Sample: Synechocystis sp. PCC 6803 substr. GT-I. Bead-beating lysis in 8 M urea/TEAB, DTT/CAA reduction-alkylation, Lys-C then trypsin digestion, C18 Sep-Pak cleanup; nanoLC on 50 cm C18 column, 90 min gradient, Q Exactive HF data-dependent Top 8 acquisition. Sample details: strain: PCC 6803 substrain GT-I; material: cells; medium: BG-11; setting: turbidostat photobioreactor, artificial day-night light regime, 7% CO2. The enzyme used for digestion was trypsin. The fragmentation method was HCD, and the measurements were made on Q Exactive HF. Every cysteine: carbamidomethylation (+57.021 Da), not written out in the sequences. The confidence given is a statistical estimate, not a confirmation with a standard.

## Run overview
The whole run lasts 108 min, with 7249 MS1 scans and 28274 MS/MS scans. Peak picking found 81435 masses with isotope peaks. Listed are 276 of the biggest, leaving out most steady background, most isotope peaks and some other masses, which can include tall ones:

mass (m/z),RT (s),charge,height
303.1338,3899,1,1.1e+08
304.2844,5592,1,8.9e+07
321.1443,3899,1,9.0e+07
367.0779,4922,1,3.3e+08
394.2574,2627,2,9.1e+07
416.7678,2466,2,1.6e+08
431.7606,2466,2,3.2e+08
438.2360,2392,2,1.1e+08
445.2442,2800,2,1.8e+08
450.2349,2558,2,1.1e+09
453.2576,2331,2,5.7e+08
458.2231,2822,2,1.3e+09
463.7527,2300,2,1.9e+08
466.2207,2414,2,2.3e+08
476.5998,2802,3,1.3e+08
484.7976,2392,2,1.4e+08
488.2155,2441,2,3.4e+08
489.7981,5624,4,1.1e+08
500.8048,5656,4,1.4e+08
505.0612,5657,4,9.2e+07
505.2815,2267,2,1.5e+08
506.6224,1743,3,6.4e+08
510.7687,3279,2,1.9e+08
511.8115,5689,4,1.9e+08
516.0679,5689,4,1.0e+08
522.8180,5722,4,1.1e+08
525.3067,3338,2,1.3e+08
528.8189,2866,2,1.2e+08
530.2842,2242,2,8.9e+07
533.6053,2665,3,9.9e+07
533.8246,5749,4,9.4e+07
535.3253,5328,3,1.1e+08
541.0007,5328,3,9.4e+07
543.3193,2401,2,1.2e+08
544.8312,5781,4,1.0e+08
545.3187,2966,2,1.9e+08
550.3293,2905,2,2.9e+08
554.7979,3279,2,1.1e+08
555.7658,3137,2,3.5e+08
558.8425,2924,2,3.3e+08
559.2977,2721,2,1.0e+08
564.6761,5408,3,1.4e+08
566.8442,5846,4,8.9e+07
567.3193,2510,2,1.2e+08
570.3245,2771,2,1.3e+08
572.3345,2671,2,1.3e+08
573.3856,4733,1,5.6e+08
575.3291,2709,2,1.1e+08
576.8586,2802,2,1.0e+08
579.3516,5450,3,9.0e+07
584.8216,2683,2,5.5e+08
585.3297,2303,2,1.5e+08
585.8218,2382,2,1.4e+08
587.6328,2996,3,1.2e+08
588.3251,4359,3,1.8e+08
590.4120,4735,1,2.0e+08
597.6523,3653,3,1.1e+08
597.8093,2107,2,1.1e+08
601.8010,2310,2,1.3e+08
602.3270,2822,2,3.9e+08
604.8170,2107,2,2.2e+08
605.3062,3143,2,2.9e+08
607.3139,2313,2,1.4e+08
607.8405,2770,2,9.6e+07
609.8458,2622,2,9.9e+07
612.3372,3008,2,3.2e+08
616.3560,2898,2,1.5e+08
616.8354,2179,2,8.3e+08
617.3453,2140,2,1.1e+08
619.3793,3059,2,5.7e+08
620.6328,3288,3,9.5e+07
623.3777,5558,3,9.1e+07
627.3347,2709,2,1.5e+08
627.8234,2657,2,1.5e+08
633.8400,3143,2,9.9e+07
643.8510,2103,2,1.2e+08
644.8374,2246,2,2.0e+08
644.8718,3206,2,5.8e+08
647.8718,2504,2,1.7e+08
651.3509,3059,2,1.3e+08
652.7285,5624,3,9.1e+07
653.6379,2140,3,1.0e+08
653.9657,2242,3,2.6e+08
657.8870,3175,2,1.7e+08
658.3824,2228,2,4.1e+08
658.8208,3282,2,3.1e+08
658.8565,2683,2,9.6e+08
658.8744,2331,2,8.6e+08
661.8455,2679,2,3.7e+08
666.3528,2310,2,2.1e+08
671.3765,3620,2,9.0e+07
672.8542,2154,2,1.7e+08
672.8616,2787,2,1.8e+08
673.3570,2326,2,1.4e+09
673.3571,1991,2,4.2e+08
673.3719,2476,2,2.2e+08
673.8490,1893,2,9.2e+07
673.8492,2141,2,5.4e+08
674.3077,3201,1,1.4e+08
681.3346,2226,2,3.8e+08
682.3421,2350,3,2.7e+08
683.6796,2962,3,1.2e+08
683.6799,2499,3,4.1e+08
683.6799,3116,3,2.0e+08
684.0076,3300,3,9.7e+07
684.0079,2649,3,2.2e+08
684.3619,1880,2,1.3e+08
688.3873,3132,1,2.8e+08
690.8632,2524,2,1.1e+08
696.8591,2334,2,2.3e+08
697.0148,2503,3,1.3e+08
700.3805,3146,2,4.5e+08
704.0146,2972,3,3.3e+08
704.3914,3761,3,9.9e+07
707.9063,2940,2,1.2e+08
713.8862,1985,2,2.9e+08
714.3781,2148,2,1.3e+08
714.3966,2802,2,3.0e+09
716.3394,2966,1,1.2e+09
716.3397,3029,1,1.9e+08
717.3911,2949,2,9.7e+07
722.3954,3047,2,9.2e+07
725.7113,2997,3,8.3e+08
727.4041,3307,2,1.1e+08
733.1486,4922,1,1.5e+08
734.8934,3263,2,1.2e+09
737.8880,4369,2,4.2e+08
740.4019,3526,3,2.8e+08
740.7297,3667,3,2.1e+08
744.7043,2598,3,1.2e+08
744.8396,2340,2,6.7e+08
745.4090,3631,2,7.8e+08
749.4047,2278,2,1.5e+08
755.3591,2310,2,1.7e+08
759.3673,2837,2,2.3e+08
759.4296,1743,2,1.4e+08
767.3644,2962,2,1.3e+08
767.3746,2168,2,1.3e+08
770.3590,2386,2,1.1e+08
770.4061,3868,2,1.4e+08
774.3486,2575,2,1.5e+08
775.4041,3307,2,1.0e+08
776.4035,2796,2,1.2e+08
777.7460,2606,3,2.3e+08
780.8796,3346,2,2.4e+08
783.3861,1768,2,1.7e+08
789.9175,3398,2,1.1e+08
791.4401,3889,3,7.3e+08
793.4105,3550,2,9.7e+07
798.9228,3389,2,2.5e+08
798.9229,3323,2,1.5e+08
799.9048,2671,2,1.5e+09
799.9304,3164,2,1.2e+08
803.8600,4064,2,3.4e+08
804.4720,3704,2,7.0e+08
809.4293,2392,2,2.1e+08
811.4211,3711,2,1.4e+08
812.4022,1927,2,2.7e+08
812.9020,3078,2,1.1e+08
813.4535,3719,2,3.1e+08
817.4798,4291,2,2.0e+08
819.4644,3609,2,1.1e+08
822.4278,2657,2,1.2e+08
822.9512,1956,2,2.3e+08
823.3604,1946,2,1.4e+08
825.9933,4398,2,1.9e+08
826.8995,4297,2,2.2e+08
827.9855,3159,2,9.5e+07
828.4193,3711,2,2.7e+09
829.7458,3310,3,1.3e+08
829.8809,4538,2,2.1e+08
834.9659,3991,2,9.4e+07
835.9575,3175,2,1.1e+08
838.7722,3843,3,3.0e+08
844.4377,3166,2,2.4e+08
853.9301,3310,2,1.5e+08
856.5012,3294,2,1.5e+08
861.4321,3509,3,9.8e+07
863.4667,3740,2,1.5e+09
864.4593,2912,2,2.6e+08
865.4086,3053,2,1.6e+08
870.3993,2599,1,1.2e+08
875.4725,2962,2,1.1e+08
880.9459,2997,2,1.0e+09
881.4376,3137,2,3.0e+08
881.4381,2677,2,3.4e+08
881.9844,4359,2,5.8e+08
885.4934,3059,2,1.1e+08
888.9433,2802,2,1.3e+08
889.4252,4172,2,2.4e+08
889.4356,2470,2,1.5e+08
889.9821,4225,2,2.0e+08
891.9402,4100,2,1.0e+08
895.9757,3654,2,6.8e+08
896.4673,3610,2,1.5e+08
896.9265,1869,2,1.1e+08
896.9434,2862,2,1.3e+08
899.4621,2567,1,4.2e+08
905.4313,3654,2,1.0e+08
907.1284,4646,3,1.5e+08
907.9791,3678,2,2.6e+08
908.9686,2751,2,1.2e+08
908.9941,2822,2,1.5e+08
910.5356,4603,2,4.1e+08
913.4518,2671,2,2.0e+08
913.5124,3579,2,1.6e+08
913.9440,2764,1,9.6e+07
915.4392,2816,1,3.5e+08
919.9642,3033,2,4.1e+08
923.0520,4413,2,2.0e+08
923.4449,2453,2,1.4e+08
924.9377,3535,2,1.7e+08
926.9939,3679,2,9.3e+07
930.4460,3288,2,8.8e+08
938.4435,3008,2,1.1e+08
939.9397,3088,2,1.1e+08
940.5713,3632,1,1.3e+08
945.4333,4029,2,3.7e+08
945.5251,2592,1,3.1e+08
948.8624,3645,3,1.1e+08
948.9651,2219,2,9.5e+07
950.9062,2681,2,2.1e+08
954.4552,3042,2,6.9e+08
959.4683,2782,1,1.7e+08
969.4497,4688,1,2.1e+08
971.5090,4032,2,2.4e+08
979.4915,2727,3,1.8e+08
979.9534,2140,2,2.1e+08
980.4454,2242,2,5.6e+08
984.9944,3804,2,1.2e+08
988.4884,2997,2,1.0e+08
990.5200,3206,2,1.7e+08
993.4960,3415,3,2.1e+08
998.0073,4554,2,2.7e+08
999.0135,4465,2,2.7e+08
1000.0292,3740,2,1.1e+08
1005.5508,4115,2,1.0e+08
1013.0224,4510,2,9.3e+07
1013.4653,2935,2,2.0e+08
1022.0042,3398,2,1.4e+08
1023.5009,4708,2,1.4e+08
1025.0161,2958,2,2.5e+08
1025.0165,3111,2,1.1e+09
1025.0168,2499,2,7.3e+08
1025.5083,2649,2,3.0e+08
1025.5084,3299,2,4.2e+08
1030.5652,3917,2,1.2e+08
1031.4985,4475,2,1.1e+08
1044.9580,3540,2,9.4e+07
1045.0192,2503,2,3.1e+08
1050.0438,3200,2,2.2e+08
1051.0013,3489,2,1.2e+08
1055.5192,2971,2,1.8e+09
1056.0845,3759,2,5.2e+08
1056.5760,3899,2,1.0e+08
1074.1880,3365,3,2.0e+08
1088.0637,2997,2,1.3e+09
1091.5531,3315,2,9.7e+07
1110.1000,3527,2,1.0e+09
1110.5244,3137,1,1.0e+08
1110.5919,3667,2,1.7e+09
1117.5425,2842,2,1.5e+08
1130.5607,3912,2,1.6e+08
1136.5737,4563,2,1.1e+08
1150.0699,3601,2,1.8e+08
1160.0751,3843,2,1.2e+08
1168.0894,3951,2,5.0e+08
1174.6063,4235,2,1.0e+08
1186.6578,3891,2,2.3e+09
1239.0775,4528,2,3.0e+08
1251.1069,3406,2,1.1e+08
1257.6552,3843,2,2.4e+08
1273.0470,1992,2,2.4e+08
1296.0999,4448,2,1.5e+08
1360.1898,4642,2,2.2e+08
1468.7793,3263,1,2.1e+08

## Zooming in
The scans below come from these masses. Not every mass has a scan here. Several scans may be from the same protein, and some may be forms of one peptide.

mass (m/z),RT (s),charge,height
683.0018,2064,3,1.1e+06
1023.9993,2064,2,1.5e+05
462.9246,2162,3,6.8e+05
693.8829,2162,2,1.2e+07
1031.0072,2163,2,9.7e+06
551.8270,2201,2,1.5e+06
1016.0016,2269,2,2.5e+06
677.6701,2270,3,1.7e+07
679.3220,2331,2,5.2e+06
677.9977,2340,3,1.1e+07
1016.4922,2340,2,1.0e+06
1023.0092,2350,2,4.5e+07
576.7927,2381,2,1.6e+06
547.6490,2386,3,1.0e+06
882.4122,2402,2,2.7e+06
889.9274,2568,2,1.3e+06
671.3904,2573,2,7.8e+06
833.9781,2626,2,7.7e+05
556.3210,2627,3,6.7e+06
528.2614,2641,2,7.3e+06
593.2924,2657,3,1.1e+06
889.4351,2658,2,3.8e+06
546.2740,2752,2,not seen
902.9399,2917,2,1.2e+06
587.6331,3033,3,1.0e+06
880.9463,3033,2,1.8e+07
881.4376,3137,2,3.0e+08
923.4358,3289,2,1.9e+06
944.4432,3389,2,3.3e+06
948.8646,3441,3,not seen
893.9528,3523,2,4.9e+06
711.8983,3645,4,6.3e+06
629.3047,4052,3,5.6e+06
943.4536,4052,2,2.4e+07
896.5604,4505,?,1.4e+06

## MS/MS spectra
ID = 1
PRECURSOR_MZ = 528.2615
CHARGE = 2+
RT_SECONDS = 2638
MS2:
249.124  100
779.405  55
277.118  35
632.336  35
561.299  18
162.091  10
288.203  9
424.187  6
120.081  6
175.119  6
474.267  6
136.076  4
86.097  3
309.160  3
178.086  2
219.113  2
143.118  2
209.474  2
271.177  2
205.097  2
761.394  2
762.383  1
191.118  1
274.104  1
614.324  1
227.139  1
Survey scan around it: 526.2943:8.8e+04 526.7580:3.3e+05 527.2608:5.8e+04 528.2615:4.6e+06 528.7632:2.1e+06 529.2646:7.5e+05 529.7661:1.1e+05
Best candidate: (+26.02)-SYFASGELR
Reliability: 75%
Protein: Allophycocyanin beta chain (apcB, Q01952), if the peptide is right
Assignments:
175.12  y1
288.20  y2
474.27  y4
561.30  y5
632.34  y6
779.41  y7
277.12  b2
424.19  b3
271.18  y2-NH3
614.32  y6-H2O
761.39  y7-H2O
762.38  y7-NH3
249.12  a2
191.12  int FA-CO
219.11  int FA
274.10  int SGE
86.10  Imm-L/I
120.08  Imm-F
136.08  Imm-Y

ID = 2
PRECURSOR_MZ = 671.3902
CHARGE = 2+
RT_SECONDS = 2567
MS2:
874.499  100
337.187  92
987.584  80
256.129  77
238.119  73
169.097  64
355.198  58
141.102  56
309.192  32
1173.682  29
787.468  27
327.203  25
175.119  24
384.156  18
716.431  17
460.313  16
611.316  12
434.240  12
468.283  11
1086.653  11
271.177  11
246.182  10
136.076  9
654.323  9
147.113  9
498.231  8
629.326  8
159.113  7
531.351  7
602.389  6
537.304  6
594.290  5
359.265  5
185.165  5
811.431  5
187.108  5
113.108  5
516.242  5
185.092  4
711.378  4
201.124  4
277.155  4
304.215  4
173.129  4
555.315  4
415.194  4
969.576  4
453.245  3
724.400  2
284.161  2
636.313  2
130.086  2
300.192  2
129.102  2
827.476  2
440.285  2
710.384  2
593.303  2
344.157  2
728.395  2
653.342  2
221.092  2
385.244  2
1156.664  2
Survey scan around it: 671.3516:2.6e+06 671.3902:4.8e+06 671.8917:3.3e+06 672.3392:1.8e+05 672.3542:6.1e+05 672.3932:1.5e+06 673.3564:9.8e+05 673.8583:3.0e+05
Best candidate: (+26.02)-AASVISANAATIVK
Reliability: 85%
Protein: Allophycocyanin beta chain (apcB, Q01952)
Assignments:
147.11  y1
246.18  y2
359.27  y3
460.31  y4
531.35  y5
602.39  y6
716.43  y7
787.47  y8
874.50  y9
987.58  y10
1086.65  y11
1173.68  y12
169.10  b2
256.13  b3
355.20  b4
468.28  b5
555.32  b6
811.43  b9
129.10  y1-H2O
130.09  y1-NH3
969.58  y10-H2O
1156.66  y12-NH3
238.12  b3-H2O
337.19  b4-H2O
537.30  b6-H2O
141.10  a2
327.20  a4
440.29  a5
159.11  int SV-CO
173.13  int IS-CO
187.11  int SV
201.12  int IS
300.19  int SVI
344.16  int SANA
385.24  int ATIV

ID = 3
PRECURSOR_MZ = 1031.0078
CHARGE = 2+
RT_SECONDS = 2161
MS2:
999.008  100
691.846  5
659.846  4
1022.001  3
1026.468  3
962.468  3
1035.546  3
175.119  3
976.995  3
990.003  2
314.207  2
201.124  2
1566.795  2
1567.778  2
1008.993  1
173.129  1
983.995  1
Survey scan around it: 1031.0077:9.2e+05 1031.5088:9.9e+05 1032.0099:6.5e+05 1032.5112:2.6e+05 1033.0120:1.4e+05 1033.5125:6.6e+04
Best candidate: no reliable match

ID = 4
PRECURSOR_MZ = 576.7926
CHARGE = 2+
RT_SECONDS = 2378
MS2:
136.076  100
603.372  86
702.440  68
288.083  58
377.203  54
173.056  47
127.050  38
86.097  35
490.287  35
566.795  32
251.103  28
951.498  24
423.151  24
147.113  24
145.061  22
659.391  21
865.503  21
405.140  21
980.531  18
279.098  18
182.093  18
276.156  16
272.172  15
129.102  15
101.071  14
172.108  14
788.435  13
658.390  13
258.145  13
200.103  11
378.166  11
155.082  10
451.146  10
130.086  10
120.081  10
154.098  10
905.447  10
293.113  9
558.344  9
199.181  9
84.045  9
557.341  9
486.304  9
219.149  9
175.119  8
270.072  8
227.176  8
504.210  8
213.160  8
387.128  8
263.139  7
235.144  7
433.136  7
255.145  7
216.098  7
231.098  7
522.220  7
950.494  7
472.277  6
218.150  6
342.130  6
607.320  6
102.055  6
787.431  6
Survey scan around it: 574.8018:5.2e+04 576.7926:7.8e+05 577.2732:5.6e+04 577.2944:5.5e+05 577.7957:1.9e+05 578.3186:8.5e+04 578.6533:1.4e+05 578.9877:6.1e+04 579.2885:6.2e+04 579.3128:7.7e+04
Best candidate: GDDYVLLTEK
Reliability: 99%
Protein: Co-chaperonin GroES (groES, Q05971)
Assignments:
147.11  y1
276.16  y2
377.20  y3
490.29  y4
603.37  y5
702.44  y6
865.50  y7
980.53  y8
173.06  b2
288.08  b3
451.15  b4
129.10  y1-H2O
130.09  y1-NH3
258.15  y2-H2O
472.28  y4-H2O
270.07  b3-H2O
433.14  b4-H2O
145.06  a2
423.15  a4
199.18  int LL-CO
213.16  int VL
227.18  int LL
231.10  int TE
235.14  int YV-CO
251.10  int DY-CO
263.14  int YV
279.10  int DY
378.17  int DYV
84.05  Imm-E-H2O
86.10  Imm-L/I
102.06  Imm-E
136.08  Imm-Y

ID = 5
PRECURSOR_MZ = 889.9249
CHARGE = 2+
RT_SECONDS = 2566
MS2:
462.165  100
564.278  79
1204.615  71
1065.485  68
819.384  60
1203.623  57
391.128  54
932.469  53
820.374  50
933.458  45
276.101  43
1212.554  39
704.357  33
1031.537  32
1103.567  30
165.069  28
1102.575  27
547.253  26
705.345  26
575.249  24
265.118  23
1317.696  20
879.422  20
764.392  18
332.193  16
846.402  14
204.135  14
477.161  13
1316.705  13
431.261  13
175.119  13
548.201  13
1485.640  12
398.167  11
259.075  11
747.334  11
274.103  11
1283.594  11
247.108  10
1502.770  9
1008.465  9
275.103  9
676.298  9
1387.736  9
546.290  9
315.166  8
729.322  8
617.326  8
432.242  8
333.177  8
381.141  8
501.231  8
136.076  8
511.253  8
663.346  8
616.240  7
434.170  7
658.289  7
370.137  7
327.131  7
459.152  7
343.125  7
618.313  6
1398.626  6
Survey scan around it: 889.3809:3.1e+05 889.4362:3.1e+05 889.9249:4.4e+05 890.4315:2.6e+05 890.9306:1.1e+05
Best candidate: M(+15.99)QDAITAVIN(+0.98)SADVQGK via the M+1 peak
Reliability: 90%
Protein: Allophycocyanin beta chain (apcB, Q01952)
Assignments:
204.14  y2
332.19  y3
431.26  y4
546.29  y5
617.33  y6
704.36  y7
819.38  y8
932.47  y9
1031.54  y10
1102.58  y11
1203.62  y12
1316.71  y13
1387.74  y14
1502.77  y15
276.10  b2
391.13  b3
462.17  b4
575.25  b5
676.30  b6
747.33  b7
846.40  b8
315.17  y3-NH3
259.08  b2-NH3
327.13  b3-CH4SO
398.17  b4-CH4SO
511.25  b5-CH4SO
658.29  b6-H2O
729.32  b7-H2O
434.17  a4
547.25  a5
274.10  int N(+0.98)SA

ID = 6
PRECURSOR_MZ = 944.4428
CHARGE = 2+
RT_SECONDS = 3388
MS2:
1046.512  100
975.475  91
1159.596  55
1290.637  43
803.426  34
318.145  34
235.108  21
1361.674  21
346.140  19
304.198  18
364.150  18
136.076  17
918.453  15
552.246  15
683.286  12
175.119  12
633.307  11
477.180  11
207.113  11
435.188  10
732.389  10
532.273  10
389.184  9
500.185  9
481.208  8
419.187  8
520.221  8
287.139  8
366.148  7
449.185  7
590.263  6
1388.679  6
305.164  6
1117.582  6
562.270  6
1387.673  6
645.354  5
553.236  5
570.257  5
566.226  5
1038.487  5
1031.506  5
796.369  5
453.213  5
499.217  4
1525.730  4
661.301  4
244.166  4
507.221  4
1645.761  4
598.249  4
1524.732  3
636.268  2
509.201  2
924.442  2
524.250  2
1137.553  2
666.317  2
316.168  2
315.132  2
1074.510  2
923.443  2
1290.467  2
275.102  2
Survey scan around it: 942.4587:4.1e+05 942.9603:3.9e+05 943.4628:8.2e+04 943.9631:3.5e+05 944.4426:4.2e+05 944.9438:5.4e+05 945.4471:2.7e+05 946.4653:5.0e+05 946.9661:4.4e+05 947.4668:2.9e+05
Best candidate: YAT(+27.99)YAMLAGDASILDER
Reliability: 85%
Protein: Allophycocyanin beta chain (apcB, Q01952)
Assignments:
175.12  y1
419.19  y3
532.27  y4
645.35  y5
732.39  y6
803.43  y7
918.45  y8
975.48  y9
1046.51  y10
1159.60  y11
1290.64  y12
1361.67  y13
1524.73  y14
235.11  b2
364.15  b3
598.25  b5
346.14  b3-H2O
509.20  b4-H2O
207.11  a2
570.26  a5
315.13  int AGDA
316.17  int AML
366.15  int YAM
435.19  int AT(+27.99)YA
136.08  Imm-Y
1525.73  y14 isotope

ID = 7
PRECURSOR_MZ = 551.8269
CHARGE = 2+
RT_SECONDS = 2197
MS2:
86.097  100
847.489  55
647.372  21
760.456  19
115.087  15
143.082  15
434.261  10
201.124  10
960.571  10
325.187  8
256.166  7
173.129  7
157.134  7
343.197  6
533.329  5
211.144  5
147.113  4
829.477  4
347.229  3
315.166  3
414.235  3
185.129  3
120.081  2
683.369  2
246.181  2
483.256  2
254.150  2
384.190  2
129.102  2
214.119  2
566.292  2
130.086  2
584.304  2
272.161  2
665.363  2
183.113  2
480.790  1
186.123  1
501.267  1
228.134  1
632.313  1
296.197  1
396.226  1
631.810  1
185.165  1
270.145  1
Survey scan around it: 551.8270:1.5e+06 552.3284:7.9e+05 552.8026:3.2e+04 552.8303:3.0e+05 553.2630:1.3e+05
Best candidate: AAISINVSTVK
Reliability: 99%
Protein: Co-chaperonin GroES (groES, Q05971)
Assignments:
147.11  y1
246.18  y2
347.23  y3
434.26  y4
533.33  y5
647.37  y6
760.46  y7
847.49  y8
960.57  y9
480.79  y9++
143.08  b2
256.17  b3
343.20  b4
129.10  y1-H2O
130.09  y1-NH3
829.48  y8-H2O
325.19  b4-H2O
115.09  a2
157.13  int AI-CO
173.13  int IS-CO
183.11  int IS-H2O
185.13  int AI
186.12  int NV-CO
201.12  int IS
214.12  int NV
228.13  int IN
254.15  int AIS-H2O
272.16  int AIS
315.17  int SIN
414.24  int SINV
86.10  Imm-L/I

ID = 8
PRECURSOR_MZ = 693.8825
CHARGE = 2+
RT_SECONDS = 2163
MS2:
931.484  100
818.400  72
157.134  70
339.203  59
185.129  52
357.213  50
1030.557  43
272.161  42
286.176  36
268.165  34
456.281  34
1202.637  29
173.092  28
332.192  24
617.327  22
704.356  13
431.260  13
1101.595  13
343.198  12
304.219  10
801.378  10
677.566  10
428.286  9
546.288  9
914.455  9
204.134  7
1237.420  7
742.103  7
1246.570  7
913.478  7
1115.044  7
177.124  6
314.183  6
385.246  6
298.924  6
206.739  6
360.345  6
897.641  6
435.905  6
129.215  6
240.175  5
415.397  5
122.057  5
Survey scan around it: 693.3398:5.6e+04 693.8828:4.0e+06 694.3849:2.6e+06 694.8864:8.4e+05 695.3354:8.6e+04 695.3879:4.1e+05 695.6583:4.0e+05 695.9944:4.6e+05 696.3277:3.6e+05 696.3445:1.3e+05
Best candidate: AITAVINSADVQGK
Reliability: 99%
Protein: Allophycocyanin beta chain (apcB, Q01952)
Assignments:
204.13  y2
332.19  y3
431.26  y4
546.29  y5
617.33  y6
704.36  y7
818.40  y8
931.48  y9
1030.56  y10
1101.60  y11
1202.64  y12
185.13  b2
286.18  b3
357.21  b4
456.28  b5
314.18  y3-H2O
801.38  y8-NH3
913.48  y9-H2O
914.46  y9-NH3
268.17  b3-H2O
339.20  b4-H2O
157.13  a2
428.29  a5
173.09  int TA
272.16  int TAV
385.25  int ITAV

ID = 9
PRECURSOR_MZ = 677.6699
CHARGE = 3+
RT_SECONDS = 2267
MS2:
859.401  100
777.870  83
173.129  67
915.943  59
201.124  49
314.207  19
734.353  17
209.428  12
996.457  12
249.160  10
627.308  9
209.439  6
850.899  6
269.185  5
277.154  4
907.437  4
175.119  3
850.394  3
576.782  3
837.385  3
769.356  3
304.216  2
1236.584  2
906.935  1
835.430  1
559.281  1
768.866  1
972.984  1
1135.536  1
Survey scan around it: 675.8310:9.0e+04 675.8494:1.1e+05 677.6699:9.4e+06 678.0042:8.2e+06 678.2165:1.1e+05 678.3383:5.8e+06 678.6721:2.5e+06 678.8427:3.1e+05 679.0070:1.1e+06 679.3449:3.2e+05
Best candidate: SLLYSDVTRPGGNMYTTR
Reliability: 90%
Protein: Allophycocyanin beta chain (apcB, Q01952)
Assignments:
175.12  y1
996.46  y9
576.78  y10++
627.31  y11++
734.35  y13++
777.87  y14++
859.40  y15++
915.94  y16++
201.12  b2
314.21  b3
1135.54  y10-NH3
1236.58  y11-NH3
768.87  y14-H2O++
769.36  y14-NH3++
850.39  y15-H2O++
906.94  y16-H2O++
907.44  y16-NH3++
173.13  a2
249.16  int LY-CO
277.15  int LY
850.90  y15-H2O++ isotope

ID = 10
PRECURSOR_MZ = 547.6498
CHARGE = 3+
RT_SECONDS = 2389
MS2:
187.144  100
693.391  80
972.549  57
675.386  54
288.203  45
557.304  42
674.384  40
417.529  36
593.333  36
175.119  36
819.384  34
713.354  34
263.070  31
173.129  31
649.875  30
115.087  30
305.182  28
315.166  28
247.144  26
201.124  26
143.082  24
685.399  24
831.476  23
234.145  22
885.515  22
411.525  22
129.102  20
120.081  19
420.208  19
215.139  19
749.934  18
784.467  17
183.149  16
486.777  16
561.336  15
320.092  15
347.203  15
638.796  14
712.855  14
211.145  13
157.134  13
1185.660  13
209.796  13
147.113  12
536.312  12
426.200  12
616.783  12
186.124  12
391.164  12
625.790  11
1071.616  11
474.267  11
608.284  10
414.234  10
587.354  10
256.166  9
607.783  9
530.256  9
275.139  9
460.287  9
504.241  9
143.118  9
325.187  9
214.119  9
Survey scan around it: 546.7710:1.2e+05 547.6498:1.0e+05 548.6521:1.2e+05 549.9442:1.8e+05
Compared with scan 7, the neutral mass is about 538.29 Da heavier. The peaks in common include scan 7's b2 and b3. Moved by the same mass: that scan's y1 to 685.40 (y6 here), y2 to 784.47 (y7 here), y3 to 885.52 (y8 here), y4 to 972.55 (y9 here), y5 to 1071.62 (y10 here).
Best candidate: AAISINVSTVKPLGDR
Reliability: 99%
Protein: Co-chaperonin GroES (groES, Q05971)
Assignments:
175.12  y1
557.30  y5
685.40  y6
784.47  y7
885.52  y8
972.55  y9
486.78  y9++
1071.62  y10
536.31  y10++
1185.66  y11
593.33  y11++
649.88  y12++
693.39  y13++
749.93  y14++
143.08  b2
256.17  b3
325.19  b4-H2O
115.09  a2
315.17  int SIN
414.23  int SINV

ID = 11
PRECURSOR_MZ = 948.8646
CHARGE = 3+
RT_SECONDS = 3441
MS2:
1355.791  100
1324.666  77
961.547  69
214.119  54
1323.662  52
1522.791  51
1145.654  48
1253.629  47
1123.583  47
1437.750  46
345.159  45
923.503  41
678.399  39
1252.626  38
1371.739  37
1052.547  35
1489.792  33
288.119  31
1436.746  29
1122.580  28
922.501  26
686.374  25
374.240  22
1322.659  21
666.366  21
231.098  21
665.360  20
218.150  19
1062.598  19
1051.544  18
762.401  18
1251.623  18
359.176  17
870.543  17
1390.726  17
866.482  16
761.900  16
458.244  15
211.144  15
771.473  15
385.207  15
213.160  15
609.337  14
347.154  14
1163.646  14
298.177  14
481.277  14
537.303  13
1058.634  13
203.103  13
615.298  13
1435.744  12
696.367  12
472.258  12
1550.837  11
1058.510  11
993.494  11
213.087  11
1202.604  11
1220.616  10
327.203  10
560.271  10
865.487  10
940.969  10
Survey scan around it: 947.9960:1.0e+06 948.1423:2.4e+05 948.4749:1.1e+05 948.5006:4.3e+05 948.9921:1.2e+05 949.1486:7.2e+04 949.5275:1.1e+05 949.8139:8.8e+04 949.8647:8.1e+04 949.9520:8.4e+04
Best candidate: VLN(+0.98)GLKETYNSLGVPISSTVQAIQAIK
Reliability: 70%
Also possible: VLNGLKETYN(+0.98)SLGVPISSTVQAIQAIK (prob. 15%)
Protein: Allophycocyanin beta chain (apcB, Q01952)
Assignments under the best match:
771.47  y7
870.54  y8
1145.65  y11
1355.79  y13
678.40  y13++
213.16  b2
385.21  b4
1220.62  b11
1390.73  b13
1489.79  b14
1202.60  b11-H2O
298.18  int PIS

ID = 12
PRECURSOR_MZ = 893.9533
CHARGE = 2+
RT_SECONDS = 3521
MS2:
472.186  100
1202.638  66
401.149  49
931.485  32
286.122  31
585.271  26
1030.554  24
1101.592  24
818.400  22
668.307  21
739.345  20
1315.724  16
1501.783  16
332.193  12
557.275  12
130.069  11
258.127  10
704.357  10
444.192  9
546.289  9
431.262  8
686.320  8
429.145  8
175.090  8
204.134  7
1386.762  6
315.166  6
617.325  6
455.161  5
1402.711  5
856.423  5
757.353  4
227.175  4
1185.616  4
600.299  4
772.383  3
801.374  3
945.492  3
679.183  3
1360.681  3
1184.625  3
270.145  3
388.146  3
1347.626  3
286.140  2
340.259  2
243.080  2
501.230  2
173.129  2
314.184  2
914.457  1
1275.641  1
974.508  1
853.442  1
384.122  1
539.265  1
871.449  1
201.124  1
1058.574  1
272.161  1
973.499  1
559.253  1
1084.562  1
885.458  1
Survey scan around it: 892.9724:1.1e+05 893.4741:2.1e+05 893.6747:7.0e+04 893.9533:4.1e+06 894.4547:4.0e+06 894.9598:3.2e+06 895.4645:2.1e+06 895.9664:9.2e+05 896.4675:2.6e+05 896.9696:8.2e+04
Against scan 8, this peptide measures about 400.14 Da heavier. Recurring here: that scan's y5, y6, y7, y8, y9, y10, y11 and y12. Shifted by that mass: scan 8's b2 to 585.27 (b5 here), b3 to 686.32 (b6 here), b4 to 757.35 (b7 here), b5 to 856.42 (b8 here).
Best candidate: (+26.02)-MQDAITAVINSADVQGK
Reliability: 85%
Protein: Allophycocyanin beta chain (apcB, Q01952)
Assignments:
204.13  y2
332.19  y3
431.26  y4
546.29  y5
617.33  y6
704.36  y7
818.40  y8
931.49  y9
1030.55  y10
1101.59  y11
1202.64  y12
1315.72  y13
1386.76  y14
1501.78  y15
286.12  b2
401.15  b3
472.19  b4
585.27  b5
686.32  b6
757.35  b7
856.42  b8
314.18  y3-H2O
315.17  y3-NH3
600.30  y6-NH3
801.37  y8-NH3
914.46  y9-NH3
1084.56  y11-NH3
1184.63  y12-H2O
1185.62  y12-NH3
384.12  b3-NH3
455.16  b4-NH3
668.31  b6-H2O
739.35  b7-H2O
130.07  a1
258.13  a2
444.19  a4
557.28  a5
272.16  int TAV
286.14  int ADV
388.15  int NSAD

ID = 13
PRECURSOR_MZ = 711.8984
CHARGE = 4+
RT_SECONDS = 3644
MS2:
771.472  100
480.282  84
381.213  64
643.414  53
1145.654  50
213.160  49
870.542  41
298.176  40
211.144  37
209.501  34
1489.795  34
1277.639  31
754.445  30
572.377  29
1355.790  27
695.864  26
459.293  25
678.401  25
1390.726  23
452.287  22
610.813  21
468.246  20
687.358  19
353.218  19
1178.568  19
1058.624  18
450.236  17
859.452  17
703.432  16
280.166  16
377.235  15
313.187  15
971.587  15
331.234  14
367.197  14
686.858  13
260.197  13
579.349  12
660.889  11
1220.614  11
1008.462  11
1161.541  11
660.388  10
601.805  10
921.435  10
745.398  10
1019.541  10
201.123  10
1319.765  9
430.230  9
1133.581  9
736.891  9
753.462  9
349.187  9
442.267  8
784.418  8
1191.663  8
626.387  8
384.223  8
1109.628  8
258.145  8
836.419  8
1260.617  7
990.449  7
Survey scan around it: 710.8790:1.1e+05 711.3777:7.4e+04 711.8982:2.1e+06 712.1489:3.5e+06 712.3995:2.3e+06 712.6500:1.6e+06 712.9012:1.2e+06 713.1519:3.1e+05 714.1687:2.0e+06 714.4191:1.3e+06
Best candidate: VLN(+0.98)GLKETYNSLGVPISSTVQAIQAIK
Reliability: 60%
Protein: Allophycocyanin beta chain (apcB, Q01952), if the peptide is right
Assignments:
260.20  y2
331.23  y3
459.29  y4
572.38  y5
643.41  y6
771.47  y7
870.54  y8
971.59  y9
1058.62  y10
1145.65  y11
1355.79  y13
678.40  y13++
213.16  b2
626.39  b6
1019.54  b9
1133.58  b10
1220.61  b11
610.81  b11++
1390.73  b13
695.86  b13++
1489.80  b14
745.40  b14++
442.27  y4-NH3
754.45  y7-NH3
367.20  b4-H2O
480.28  b5-H2O
601.81  b11-H2O++
686.86  b13-H2O++
687.36  b13-NH3++
736.89  b14-NH3++
201.12  int SL
211.14  int PI
258.15  int KE
280.17  int PIS-H2O
298.18  int PIS
313.19  int QAI
384.22  int AIQA

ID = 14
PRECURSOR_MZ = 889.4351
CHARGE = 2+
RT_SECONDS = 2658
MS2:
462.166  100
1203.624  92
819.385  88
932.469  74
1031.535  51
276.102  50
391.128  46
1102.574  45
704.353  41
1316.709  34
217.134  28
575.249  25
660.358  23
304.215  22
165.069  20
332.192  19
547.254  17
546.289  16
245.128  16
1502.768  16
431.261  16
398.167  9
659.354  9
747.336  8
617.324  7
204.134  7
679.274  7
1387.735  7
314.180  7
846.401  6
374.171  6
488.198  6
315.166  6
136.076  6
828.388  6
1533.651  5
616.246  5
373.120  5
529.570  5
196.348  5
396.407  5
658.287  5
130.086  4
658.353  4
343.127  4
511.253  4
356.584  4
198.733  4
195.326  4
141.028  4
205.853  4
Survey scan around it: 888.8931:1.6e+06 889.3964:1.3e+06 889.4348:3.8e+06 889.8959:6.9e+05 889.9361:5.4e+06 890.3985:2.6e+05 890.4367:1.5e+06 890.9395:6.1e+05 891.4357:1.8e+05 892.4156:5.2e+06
Relative to scan 12, the neutral mass is about 9.04 Da lighter. Shared peaks include that scan's y2, y3, y4, y5, y6 and y7.
Best candidate: M(+15.99)QDAITAVIN(+0.98)SADVQGK
Reliability: 99%
Protein: Allophycocyanin beta chain (apcB, Q01952)
Assignments:
204.13  y2
332.19  y3
431.26  y4
546.29  y5
617.32  y6
704.35  y7
819.39  y8
932.47  y9
1031.54  y10
1102.57  y11
1203.62  y12
1316.71  y13
1387.74  y14
1502.77  y15
276.10  b2
391.13  b3
462.17  b4
575.25  b5
747.34  b7
846.40  b8
130.09  y1-NH3
314.18  y3-H2O
315.17  y3-NH3
373.12  b3-H2O
398.17  b4-CH4SO
511.25  b5-CH4SO
658.29  b6-H2O
828.39  b8-H2O
547.25  a5

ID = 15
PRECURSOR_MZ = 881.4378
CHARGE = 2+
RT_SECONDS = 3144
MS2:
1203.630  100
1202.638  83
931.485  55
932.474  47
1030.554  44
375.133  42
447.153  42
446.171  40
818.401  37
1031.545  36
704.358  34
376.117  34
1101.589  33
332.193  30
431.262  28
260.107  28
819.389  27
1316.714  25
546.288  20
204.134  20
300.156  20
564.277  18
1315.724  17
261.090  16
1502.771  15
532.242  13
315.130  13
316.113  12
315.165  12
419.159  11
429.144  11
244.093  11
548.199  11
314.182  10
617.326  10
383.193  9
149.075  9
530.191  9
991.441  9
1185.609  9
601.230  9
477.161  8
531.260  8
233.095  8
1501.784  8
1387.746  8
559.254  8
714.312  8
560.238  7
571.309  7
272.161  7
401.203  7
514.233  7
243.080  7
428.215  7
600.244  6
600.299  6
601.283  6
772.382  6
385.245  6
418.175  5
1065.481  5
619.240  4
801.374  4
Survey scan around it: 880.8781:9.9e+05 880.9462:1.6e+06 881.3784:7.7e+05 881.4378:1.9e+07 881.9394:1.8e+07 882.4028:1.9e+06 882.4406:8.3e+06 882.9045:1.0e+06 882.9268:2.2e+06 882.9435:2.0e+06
Best candidate: unidentified

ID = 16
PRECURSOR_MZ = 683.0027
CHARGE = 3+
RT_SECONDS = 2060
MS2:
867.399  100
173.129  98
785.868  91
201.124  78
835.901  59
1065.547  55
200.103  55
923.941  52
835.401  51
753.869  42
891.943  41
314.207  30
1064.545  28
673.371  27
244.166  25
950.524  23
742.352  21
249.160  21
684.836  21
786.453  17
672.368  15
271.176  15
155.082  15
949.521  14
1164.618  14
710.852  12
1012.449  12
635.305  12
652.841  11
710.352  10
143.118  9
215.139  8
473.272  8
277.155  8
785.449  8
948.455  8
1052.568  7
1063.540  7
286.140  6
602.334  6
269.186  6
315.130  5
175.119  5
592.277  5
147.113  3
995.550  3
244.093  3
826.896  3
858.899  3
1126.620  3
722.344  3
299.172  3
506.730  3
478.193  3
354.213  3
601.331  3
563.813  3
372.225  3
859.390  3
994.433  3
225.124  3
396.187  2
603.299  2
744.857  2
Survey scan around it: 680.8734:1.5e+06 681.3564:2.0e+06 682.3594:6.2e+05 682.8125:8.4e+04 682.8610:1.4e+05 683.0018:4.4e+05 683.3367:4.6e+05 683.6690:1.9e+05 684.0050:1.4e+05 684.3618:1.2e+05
Relative to scan 9, this peptide measures about 16.00 Da heavier. Recurring here: scan 9's b2, b3 and y1. Shifted by that mass, divided by the ion's charge: scan 9's y9 to 1012.45, y11++ to 635.31, y13++ to 742.35, y14++ to 785.87, y15++ to 867.40.
Best candidate: SLLYSDVTRPGGNM(+15.99)YTTR
Reliability: 99%
Protein: Allophycocyanin beta chain (apcB, Q01952)
Assignments:
175.12  y1
1012.45  y9
506.73  y9++
635.31  y11++
684.84  y12++
742.35  y13++
785.87  y14++
867.40  y15++
923.94  y16++
201.12  b2
314.21  b3
835.90  b15++
948.46  y9-CH4SO
994.43  y9-H2O
652.84  y12-CH4SO++
710.35  y13-CH4SO++
753.87  y14-CH4SO++
835.40  y15-CH4SO++
891.94  y16-CH4SO++
826.90  b15-H2O++
173.13  a2
155.08  int PG
249.16  int LY-CO
277.16  int LY
710.85  y13-CH4SO++ isotope

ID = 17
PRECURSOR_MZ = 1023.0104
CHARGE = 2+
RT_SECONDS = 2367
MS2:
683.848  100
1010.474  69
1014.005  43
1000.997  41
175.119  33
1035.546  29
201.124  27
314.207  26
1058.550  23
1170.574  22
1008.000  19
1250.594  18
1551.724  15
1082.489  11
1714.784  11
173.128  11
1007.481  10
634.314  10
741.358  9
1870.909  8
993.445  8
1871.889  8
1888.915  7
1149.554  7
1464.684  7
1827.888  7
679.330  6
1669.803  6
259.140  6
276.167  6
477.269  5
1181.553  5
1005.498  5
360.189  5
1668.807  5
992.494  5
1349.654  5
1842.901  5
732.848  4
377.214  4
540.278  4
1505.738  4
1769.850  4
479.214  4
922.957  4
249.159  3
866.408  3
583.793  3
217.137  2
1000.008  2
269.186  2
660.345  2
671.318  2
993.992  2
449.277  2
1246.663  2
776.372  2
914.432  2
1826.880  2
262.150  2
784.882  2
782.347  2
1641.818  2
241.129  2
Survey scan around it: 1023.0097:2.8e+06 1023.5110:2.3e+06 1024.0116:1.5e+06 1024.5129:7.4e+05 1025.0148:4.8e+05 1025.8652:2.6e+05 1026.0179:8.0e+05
Best candidate: no reliable match

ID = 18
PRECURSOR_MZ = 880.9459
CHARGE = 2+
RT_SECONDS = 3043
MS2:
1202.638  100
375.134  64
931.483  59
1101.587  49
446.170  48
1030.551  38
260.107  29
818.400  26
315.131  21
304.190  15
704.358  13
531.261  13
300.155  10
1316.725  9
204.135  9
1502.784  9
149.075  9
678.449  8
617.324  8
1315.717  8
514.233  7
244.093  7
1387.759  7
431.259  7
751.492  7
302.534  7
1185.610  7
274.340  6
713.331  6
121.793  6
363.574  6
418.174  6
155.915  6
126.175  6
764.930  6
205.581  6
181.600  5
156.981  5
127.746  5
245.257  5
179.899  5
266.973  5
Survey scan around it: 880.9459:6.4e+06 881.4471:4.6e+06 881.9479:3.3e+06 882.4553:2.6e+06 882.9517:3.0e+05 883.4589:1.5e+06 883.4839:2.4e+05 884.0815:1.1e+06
Against scan 12, the neutral mass is about 26.01 Da lighter. The peaks in common include scan 12's y6, y7, y8, y9, y10, y11, y12 and y13. Moved by the same mass: scan 12's b2 to 260.11, b3 to 375.13, b4 to 446.17.
Best candidate: MQDAITAVINSADVQGK
Reliability: 99%
Protein: Allophycocyanin beta chain (apcB, Q01952)
Assignments:
204.14  y2
431.26  y4
617.32  y6
704.36  y7
818.40  y8
931.48  y9
1030.55  y10
1101.59  y11
1202.64  y12
1315.72  y13
260.11  b2
375.13  b3
446.17  b4
1185.61  y12-NH3
713.33  b7-H2O
418.17  a4
244.09  int QD
300.16  int DAI
315.13  int QDA
1316.73  y13 isotope

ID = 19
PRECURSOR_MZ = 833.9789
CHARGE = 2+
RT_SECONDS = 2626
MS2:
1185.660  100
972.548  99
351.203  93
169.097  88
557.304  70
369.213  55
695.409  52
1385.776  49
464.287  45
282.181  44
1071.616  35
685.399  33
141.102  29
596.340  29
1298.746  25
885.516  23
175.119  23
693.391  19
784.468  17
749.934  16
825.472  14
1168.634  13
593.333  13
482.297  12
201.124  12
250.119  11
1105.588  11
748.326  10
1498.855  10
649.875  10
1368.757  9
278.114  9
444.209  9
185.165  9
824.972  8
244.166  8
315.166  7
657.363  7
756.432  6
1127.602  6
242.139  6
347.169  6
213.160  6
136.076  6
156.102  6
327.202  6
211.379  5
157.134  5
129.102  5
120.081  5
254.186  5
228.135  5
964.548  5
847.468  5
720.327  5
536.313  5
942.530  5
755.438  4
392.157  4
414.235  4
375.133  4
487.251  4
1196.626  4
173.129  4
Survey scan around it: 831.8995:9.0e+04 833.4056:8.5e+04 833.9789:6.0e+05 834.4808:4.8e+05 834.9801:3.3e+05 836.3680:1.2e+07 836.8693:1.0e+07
Relative to scan 10, this peptide measures about 26.02 Da heavier. Shared peaks include scan 10's y9, y10, y10++, y11, y11++, y12++, y13++ and y14++. Moved by the same mass: scan 10's b2 to 169.10, b3 to 282.18.
Best candidate: (+26.02)-AAISINVSTVKPLGDR
Reliability: 90%
Protein: Co-chaperonin GroES (groES, Q05971)
Assignments:
175.12  y1
347.17  y3
557.30  y5
685.40  y6
784.47  y7
885.52  y8
972.55  y9
1071.62  y10
536.31  y10++
1185.66  y11
593.33  y11++
1298.75  y12
649.88  y12++
1385.78  y13
693.39  y13++
1498.86  y14
749.93  y14++
169.10  b2
282.18  b3
369.21  b4
482.30  b5
596.34  b6
695.41  b7
1168.63  y11-NH3
1368.76  y13-NH3
351.20  b4-H2O
464.29  b5-H2O
964.55  b10-H2O
141.10  a2
254.19  a3
824.97  parent-H2O++
825.47  parent-NH3++
173.13  int IS-CO
201.12  int IS
228.14  int IN
315.17  int SIN
327.20  int INV
414.24  int SINV

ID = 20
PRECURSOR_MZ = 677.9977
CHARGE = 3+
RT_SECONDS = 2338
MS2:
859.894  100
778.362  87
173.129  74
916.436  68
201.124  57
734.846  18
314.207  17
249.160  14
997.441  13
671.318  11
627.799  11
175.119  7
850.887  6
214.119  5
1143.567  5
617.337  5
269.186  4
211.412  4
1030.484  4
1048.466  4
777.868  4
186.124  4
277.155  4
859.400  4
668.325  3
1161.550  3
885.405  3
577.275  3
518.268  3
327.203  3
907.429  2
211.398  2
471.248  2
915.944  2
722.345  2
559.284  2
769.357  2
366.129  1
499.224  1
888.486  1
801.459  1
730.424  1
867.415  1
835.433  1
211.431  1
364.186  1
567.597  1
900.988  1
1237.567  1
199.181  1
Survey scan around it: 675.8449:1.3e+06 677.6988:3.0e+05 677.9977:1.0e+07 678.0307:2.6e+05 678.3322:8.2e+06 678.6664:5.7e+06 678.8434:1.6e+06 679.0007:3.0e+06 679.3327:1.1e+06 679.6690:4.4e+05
Compared with scan 9, this peptide measures about 0.98 Da heavier. The peaks in common include scan 9's b2, b3 and y1. Shifted by that mass, divided by the ion's charge: scan 9's y9 to 997.44, y10++ to 577.28, y11++ to 627.80, y13++ to 734.85, y14++ to 778.36.
Best candidate: SLLYSDVTRPGGN(+0.98)MYTTR
Reliability: 95%
Protein: Allophycocyanin beta chain (apcB, Q01952)
Assignments:
175.12  y1
671.32  y5
997.44  y9
499.22  y9++
577.28  y10++
627.80  y11++
734.85  y13++
778.36  y14++
859.89  y15++
916.44  y16++
201.12  b2
314.21  b3
1237.57  y11-NH3
668.33  y12-H2O++
769.36  y14-H2O++
850.89  y15-H2O++
907.43  y16-H2O++
173.13  a2
249.16  int LY-CO
277.16  int LY
364.19  int LYS
366.13  int YSD

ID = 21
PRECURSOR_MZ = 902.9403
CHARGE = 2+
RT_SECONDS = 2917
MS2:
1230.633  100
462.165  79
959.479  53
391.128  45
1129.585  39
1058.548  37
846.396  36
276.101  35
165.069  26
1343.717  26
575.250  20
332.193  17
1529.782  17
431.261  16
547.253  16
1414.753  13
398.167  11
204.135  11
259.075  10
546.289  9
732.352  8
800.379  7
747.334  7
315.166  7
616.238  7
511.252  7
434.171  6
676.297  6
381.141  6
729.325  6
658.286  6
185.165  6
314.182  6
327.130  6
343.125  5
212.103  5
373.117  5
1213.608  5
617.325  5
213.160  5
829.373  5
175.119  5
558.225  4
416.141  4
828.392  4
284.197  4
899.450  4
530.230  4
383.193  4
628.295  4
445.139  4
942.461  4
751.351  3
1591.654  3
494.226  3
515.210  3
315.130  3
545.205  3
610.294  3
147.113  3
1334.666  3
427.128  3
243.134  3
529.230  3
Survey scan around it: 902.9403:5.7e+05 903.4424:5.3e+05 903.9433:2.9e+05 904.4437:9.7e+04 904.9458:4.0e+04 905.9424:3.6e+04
Compared with scan 14, the neutral mass is about 27.01 Da heavier. Recurring here: scan 14's b5, b7, b8, y2, y3, y4, y5 and y6. Shifted by that mass: scan 14's y10 to 1058.55, y11 to 1129.59, y12 to 1230.63, y13 to 1343.72, y14 to 1414.75.
Best candidate: M(+15.99)QDAITAVINS(+27.99)ADVQGK
Reliability: 90%
Protein: Allophycocyanin beta chain (apcB, Q01952)
Assignments:
147.11  y1
204.14  y2
332.19  y3
431.26  y4
546.29  y5
617.33  y6
732.35  y7
1058.55  y10
1129.59  y11
1230.63  y12
1343.72  y13
1414.75  y14
1529.78  y15
276.10  b2
391.13  b3
462.17  b4
575.25  b5
676.30  b6
747.33  b7
846.40  b8
959.48  b9
314.18  y3-H2O
315.17  y3-NH3
1213.61  y12-NH3
212.10  b2-CH4SO
259.08  b2-NH3
327.13  b3-CH4SO
373.12  b3-H2O
398.17  b4-CH4SO
445.14  b4-NH3
511.25  b5-CH4SO
558.23  b5-NH3
658.29  b6-H2O
729.33  b7-H2O
828.39  b8-H2O
829.37  b8-NH3
942.46  b9-NH3
434.17  a4
547.25  a5
185.17  int VI-CO
213.16  int VI
284.20  int AVI
315.13  int QDA
416.14  int NS(+27.99)AD

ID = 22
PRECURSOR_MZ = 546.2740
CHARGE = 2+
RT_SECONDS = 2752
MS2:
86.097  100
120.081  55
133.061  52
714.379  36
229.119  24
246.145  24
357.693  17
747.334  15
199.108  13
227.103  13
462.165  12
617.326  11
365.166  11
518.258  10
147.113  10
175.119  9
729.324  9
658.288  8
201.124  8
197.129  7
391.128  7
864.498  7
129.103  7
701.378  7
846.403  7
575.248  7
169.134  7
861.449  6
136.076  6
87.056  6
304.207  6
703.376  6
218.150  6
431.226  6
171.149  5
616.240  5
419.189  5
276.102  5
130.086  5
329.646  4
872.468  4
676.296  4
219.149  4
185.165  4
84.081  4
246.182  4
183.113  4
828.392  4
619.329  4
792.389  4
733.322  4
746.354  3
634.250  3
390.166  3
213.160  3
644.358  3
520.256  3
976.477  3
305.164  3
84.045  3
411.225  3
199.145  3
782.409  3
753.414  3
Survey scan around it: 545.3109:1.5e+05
Compared with scan 14, the neutral mass is about 686.32 Da lighter. Recurring here: that scan's b2, b3, b4, b5, b7 and b8. Shifted by that mass: that scan's y8 to 133.06 (y1 here), y9 to 246.15 (y2 here).
Best candidate: M(+15.99)QDAITAVIN
Reliability: 99%
Protein: Allophycocyanin beta chain (apcB, Q01952)
Assignments:
133.06  y1
246.15  y2
276.10  b2
391.13  b3
462.17  b4
575.25  b5
676.30  b6
747.33  b7
846.40  b8
229.12  y2-NH3
658.29  b6-H2O
729.32  b7-H2O
782.41  b8-CH4SO
828.39  b8-H2O
185.17  int VI-CO
213.16  int VI
84.05  Imm-Q-NH3
86.10  Imm-L/I
87.06  Imm-N

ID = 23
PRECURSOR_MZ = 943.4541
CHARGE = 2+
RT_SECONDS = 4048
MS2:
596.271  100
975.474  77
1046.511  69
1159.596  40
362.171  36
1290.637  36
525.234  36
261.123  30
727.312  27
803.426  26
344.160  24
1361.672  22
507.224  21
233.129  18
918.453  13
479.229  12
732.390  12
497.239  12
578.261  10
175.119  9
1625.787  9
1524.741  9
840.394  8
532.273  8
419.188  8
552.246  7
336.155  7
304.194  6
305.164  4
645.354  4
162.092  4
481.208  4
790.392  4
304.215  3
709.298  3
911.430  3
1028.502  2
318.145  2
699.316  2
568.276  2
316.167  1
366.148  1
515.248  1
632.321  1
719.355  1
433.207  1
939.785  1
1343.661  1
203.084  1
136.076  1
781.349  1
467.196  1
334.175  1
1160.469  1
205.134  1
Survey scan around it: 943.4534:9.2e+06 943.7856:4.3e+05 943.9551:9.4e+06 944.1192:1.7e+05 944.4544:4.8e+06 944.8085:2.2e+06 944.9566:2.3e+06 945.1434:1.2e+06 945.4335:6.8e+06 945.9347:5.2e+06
Relative to scan 6, the neutral mass is about 1.98 Da lighter. Recurring here: scan 6's y7, y8, y9, y10, y11, y12, y13 and y14. Moved by the same mass: scan 6's b3 to 362.17, b5 to 596.27.
Best candidate: (+26.02)-YATYAMLAGDASILDER
Reliability: 90%
Protein: Allophycocyanin beta chain (apcB, Q01952)
Assignments:
175.12  y1
419.19  y3
532.27  y4
645.35  y5
732.39  y6
803.43  y7
918.45  y8
975.47  y9
1046.51  y10
1159.60  y11
1290.64  y12
1361.67  y13
1524.74  y14
1625.79  y15
261.12  b2
362.17  b3
525.23  b4
596.27  b5
727.31  b6
840.39  b7
911.43  b8
515.25  y4-NH3
1028.50  y10-H2O
1343.66  y13-H2O
344.16  b3-H2O
507.22  b4-H2O
578.26  b5-H2O
709.30  b6-H2O
162.09  a1
233.13  a2
334.18  a3
497.24  a4
568.28  a5
699.32  a6
203.08  int AM
316.17  int AML
318.15  int ATY-H2O
336.16  int ATY
366.15  int YAM
467.20  int TYAM
479.23  int YAML
136.08  Imm-Y

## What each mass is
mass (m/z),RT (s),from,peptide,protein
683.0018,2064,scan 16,SLLYSDVTRPGGNM(+15.99)YTTR,apcB
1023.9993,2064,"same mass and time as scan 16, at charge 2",SLLYSDVTRPGGNM(+15.99)YTTR,apcB
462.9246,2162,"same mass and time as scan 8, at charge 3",AITAVINSADVQGK,apcB
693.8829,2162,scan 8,AITAVINSADVQGK,apcB
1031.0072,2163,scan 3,unknown,-
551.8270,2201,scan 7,AAISINVSTVK,groES
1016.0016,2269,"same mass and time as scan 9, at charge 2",SLLYSDVTRPGGNMYTTR,apcB
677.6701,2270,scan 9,SLLYSDVTRPGGNMYTTR,apcB
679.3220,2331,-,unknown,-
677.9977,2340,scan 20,SLLYSDVTRPGGN(+0.98)MYTTR,apcB
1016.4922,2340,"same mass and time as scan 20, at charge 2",SLLYSDVTRPGGN(+0.98)MYTTR,apcB
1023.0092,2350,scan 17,unknown,-
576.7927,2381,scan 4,GDDYVLLTEK,groES
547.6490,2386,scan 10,AAISINVSTVKPLGDR,groES
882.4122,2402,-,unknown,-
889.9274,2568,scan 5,M(+15.99)QDAITAVIN(+0.98)SADVQGK via the M+1 peak,apcB
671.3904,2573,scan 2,(+26.02)-AASVISANAATIVK,apcB
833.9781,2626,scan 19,(+26.02)-AAISINVSTVKPLGDR,groES
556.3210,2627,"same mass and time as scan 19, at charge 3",(+26.02)-AAISINVSTVKPLGDR,groES
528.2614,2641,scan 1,(+26.02)-SYFASGELR (uncertain),"apcB, if the peptide is right"
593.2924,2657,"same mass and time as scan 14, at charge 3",M(+15.99)QDAITAVIN(+0.98)SADVQGK,apcB
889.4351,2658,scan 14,M(+15.99)QDAITAVIN(+0.98)SADVQGK,apcB
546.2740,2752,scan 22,M(+15.99)QDAITAVIN,apcB
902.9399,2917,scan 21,M(+15.99)QDAITAVINS(+27.99)ADVQGK,apcB
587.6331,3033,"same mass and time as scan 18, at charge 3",MQDAITAVINSADVQGK,apcB
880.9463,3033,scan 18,MQDAITAVINSADVQGK,apcB
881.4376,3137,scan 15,unknown,-
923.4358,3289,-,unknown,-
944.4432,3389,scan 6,YAT(+27.99)YAMLAGDASILDER,apcB
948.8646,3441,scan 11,VLN(+0.98)GLKETYNSLGVPISSTVQAIQAIK (site uncertain),apcB
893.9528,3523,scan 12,(+26.02)-MQDAITAVINSADVQGK,apcB
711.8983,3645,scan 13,VLN(+0.98)GLKETYNSLGVPISSTVQAIQAIK (uncertain),"apcB, if the peptide is right"
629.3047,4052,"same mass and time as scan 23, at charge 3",(+26.02)-YATYAMLAGDASILDER,apcB
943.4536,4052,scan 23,(+26.02)-YATYAMLAGDASILDER,apcB
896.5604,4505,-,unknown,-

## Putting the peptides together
- Scans 2, 5, 6, 8, 9, 11, 12, 14, 16, 18, 20, 21, 22 and 23: 7 peptides of Allophycocyanin beta chain (apcB, Q01952). These scans cover residues 1-17, 40-53, 59-76 and 91-134 of its 161 residues. Scans 1 and 13 may belong here too.
- Scans 4, 7, 10 and 19: 3 peptides of Co-chaperonin GroES (groES, Q05971). These scans cover residues 2-17 and 87-96 of its 103 residues.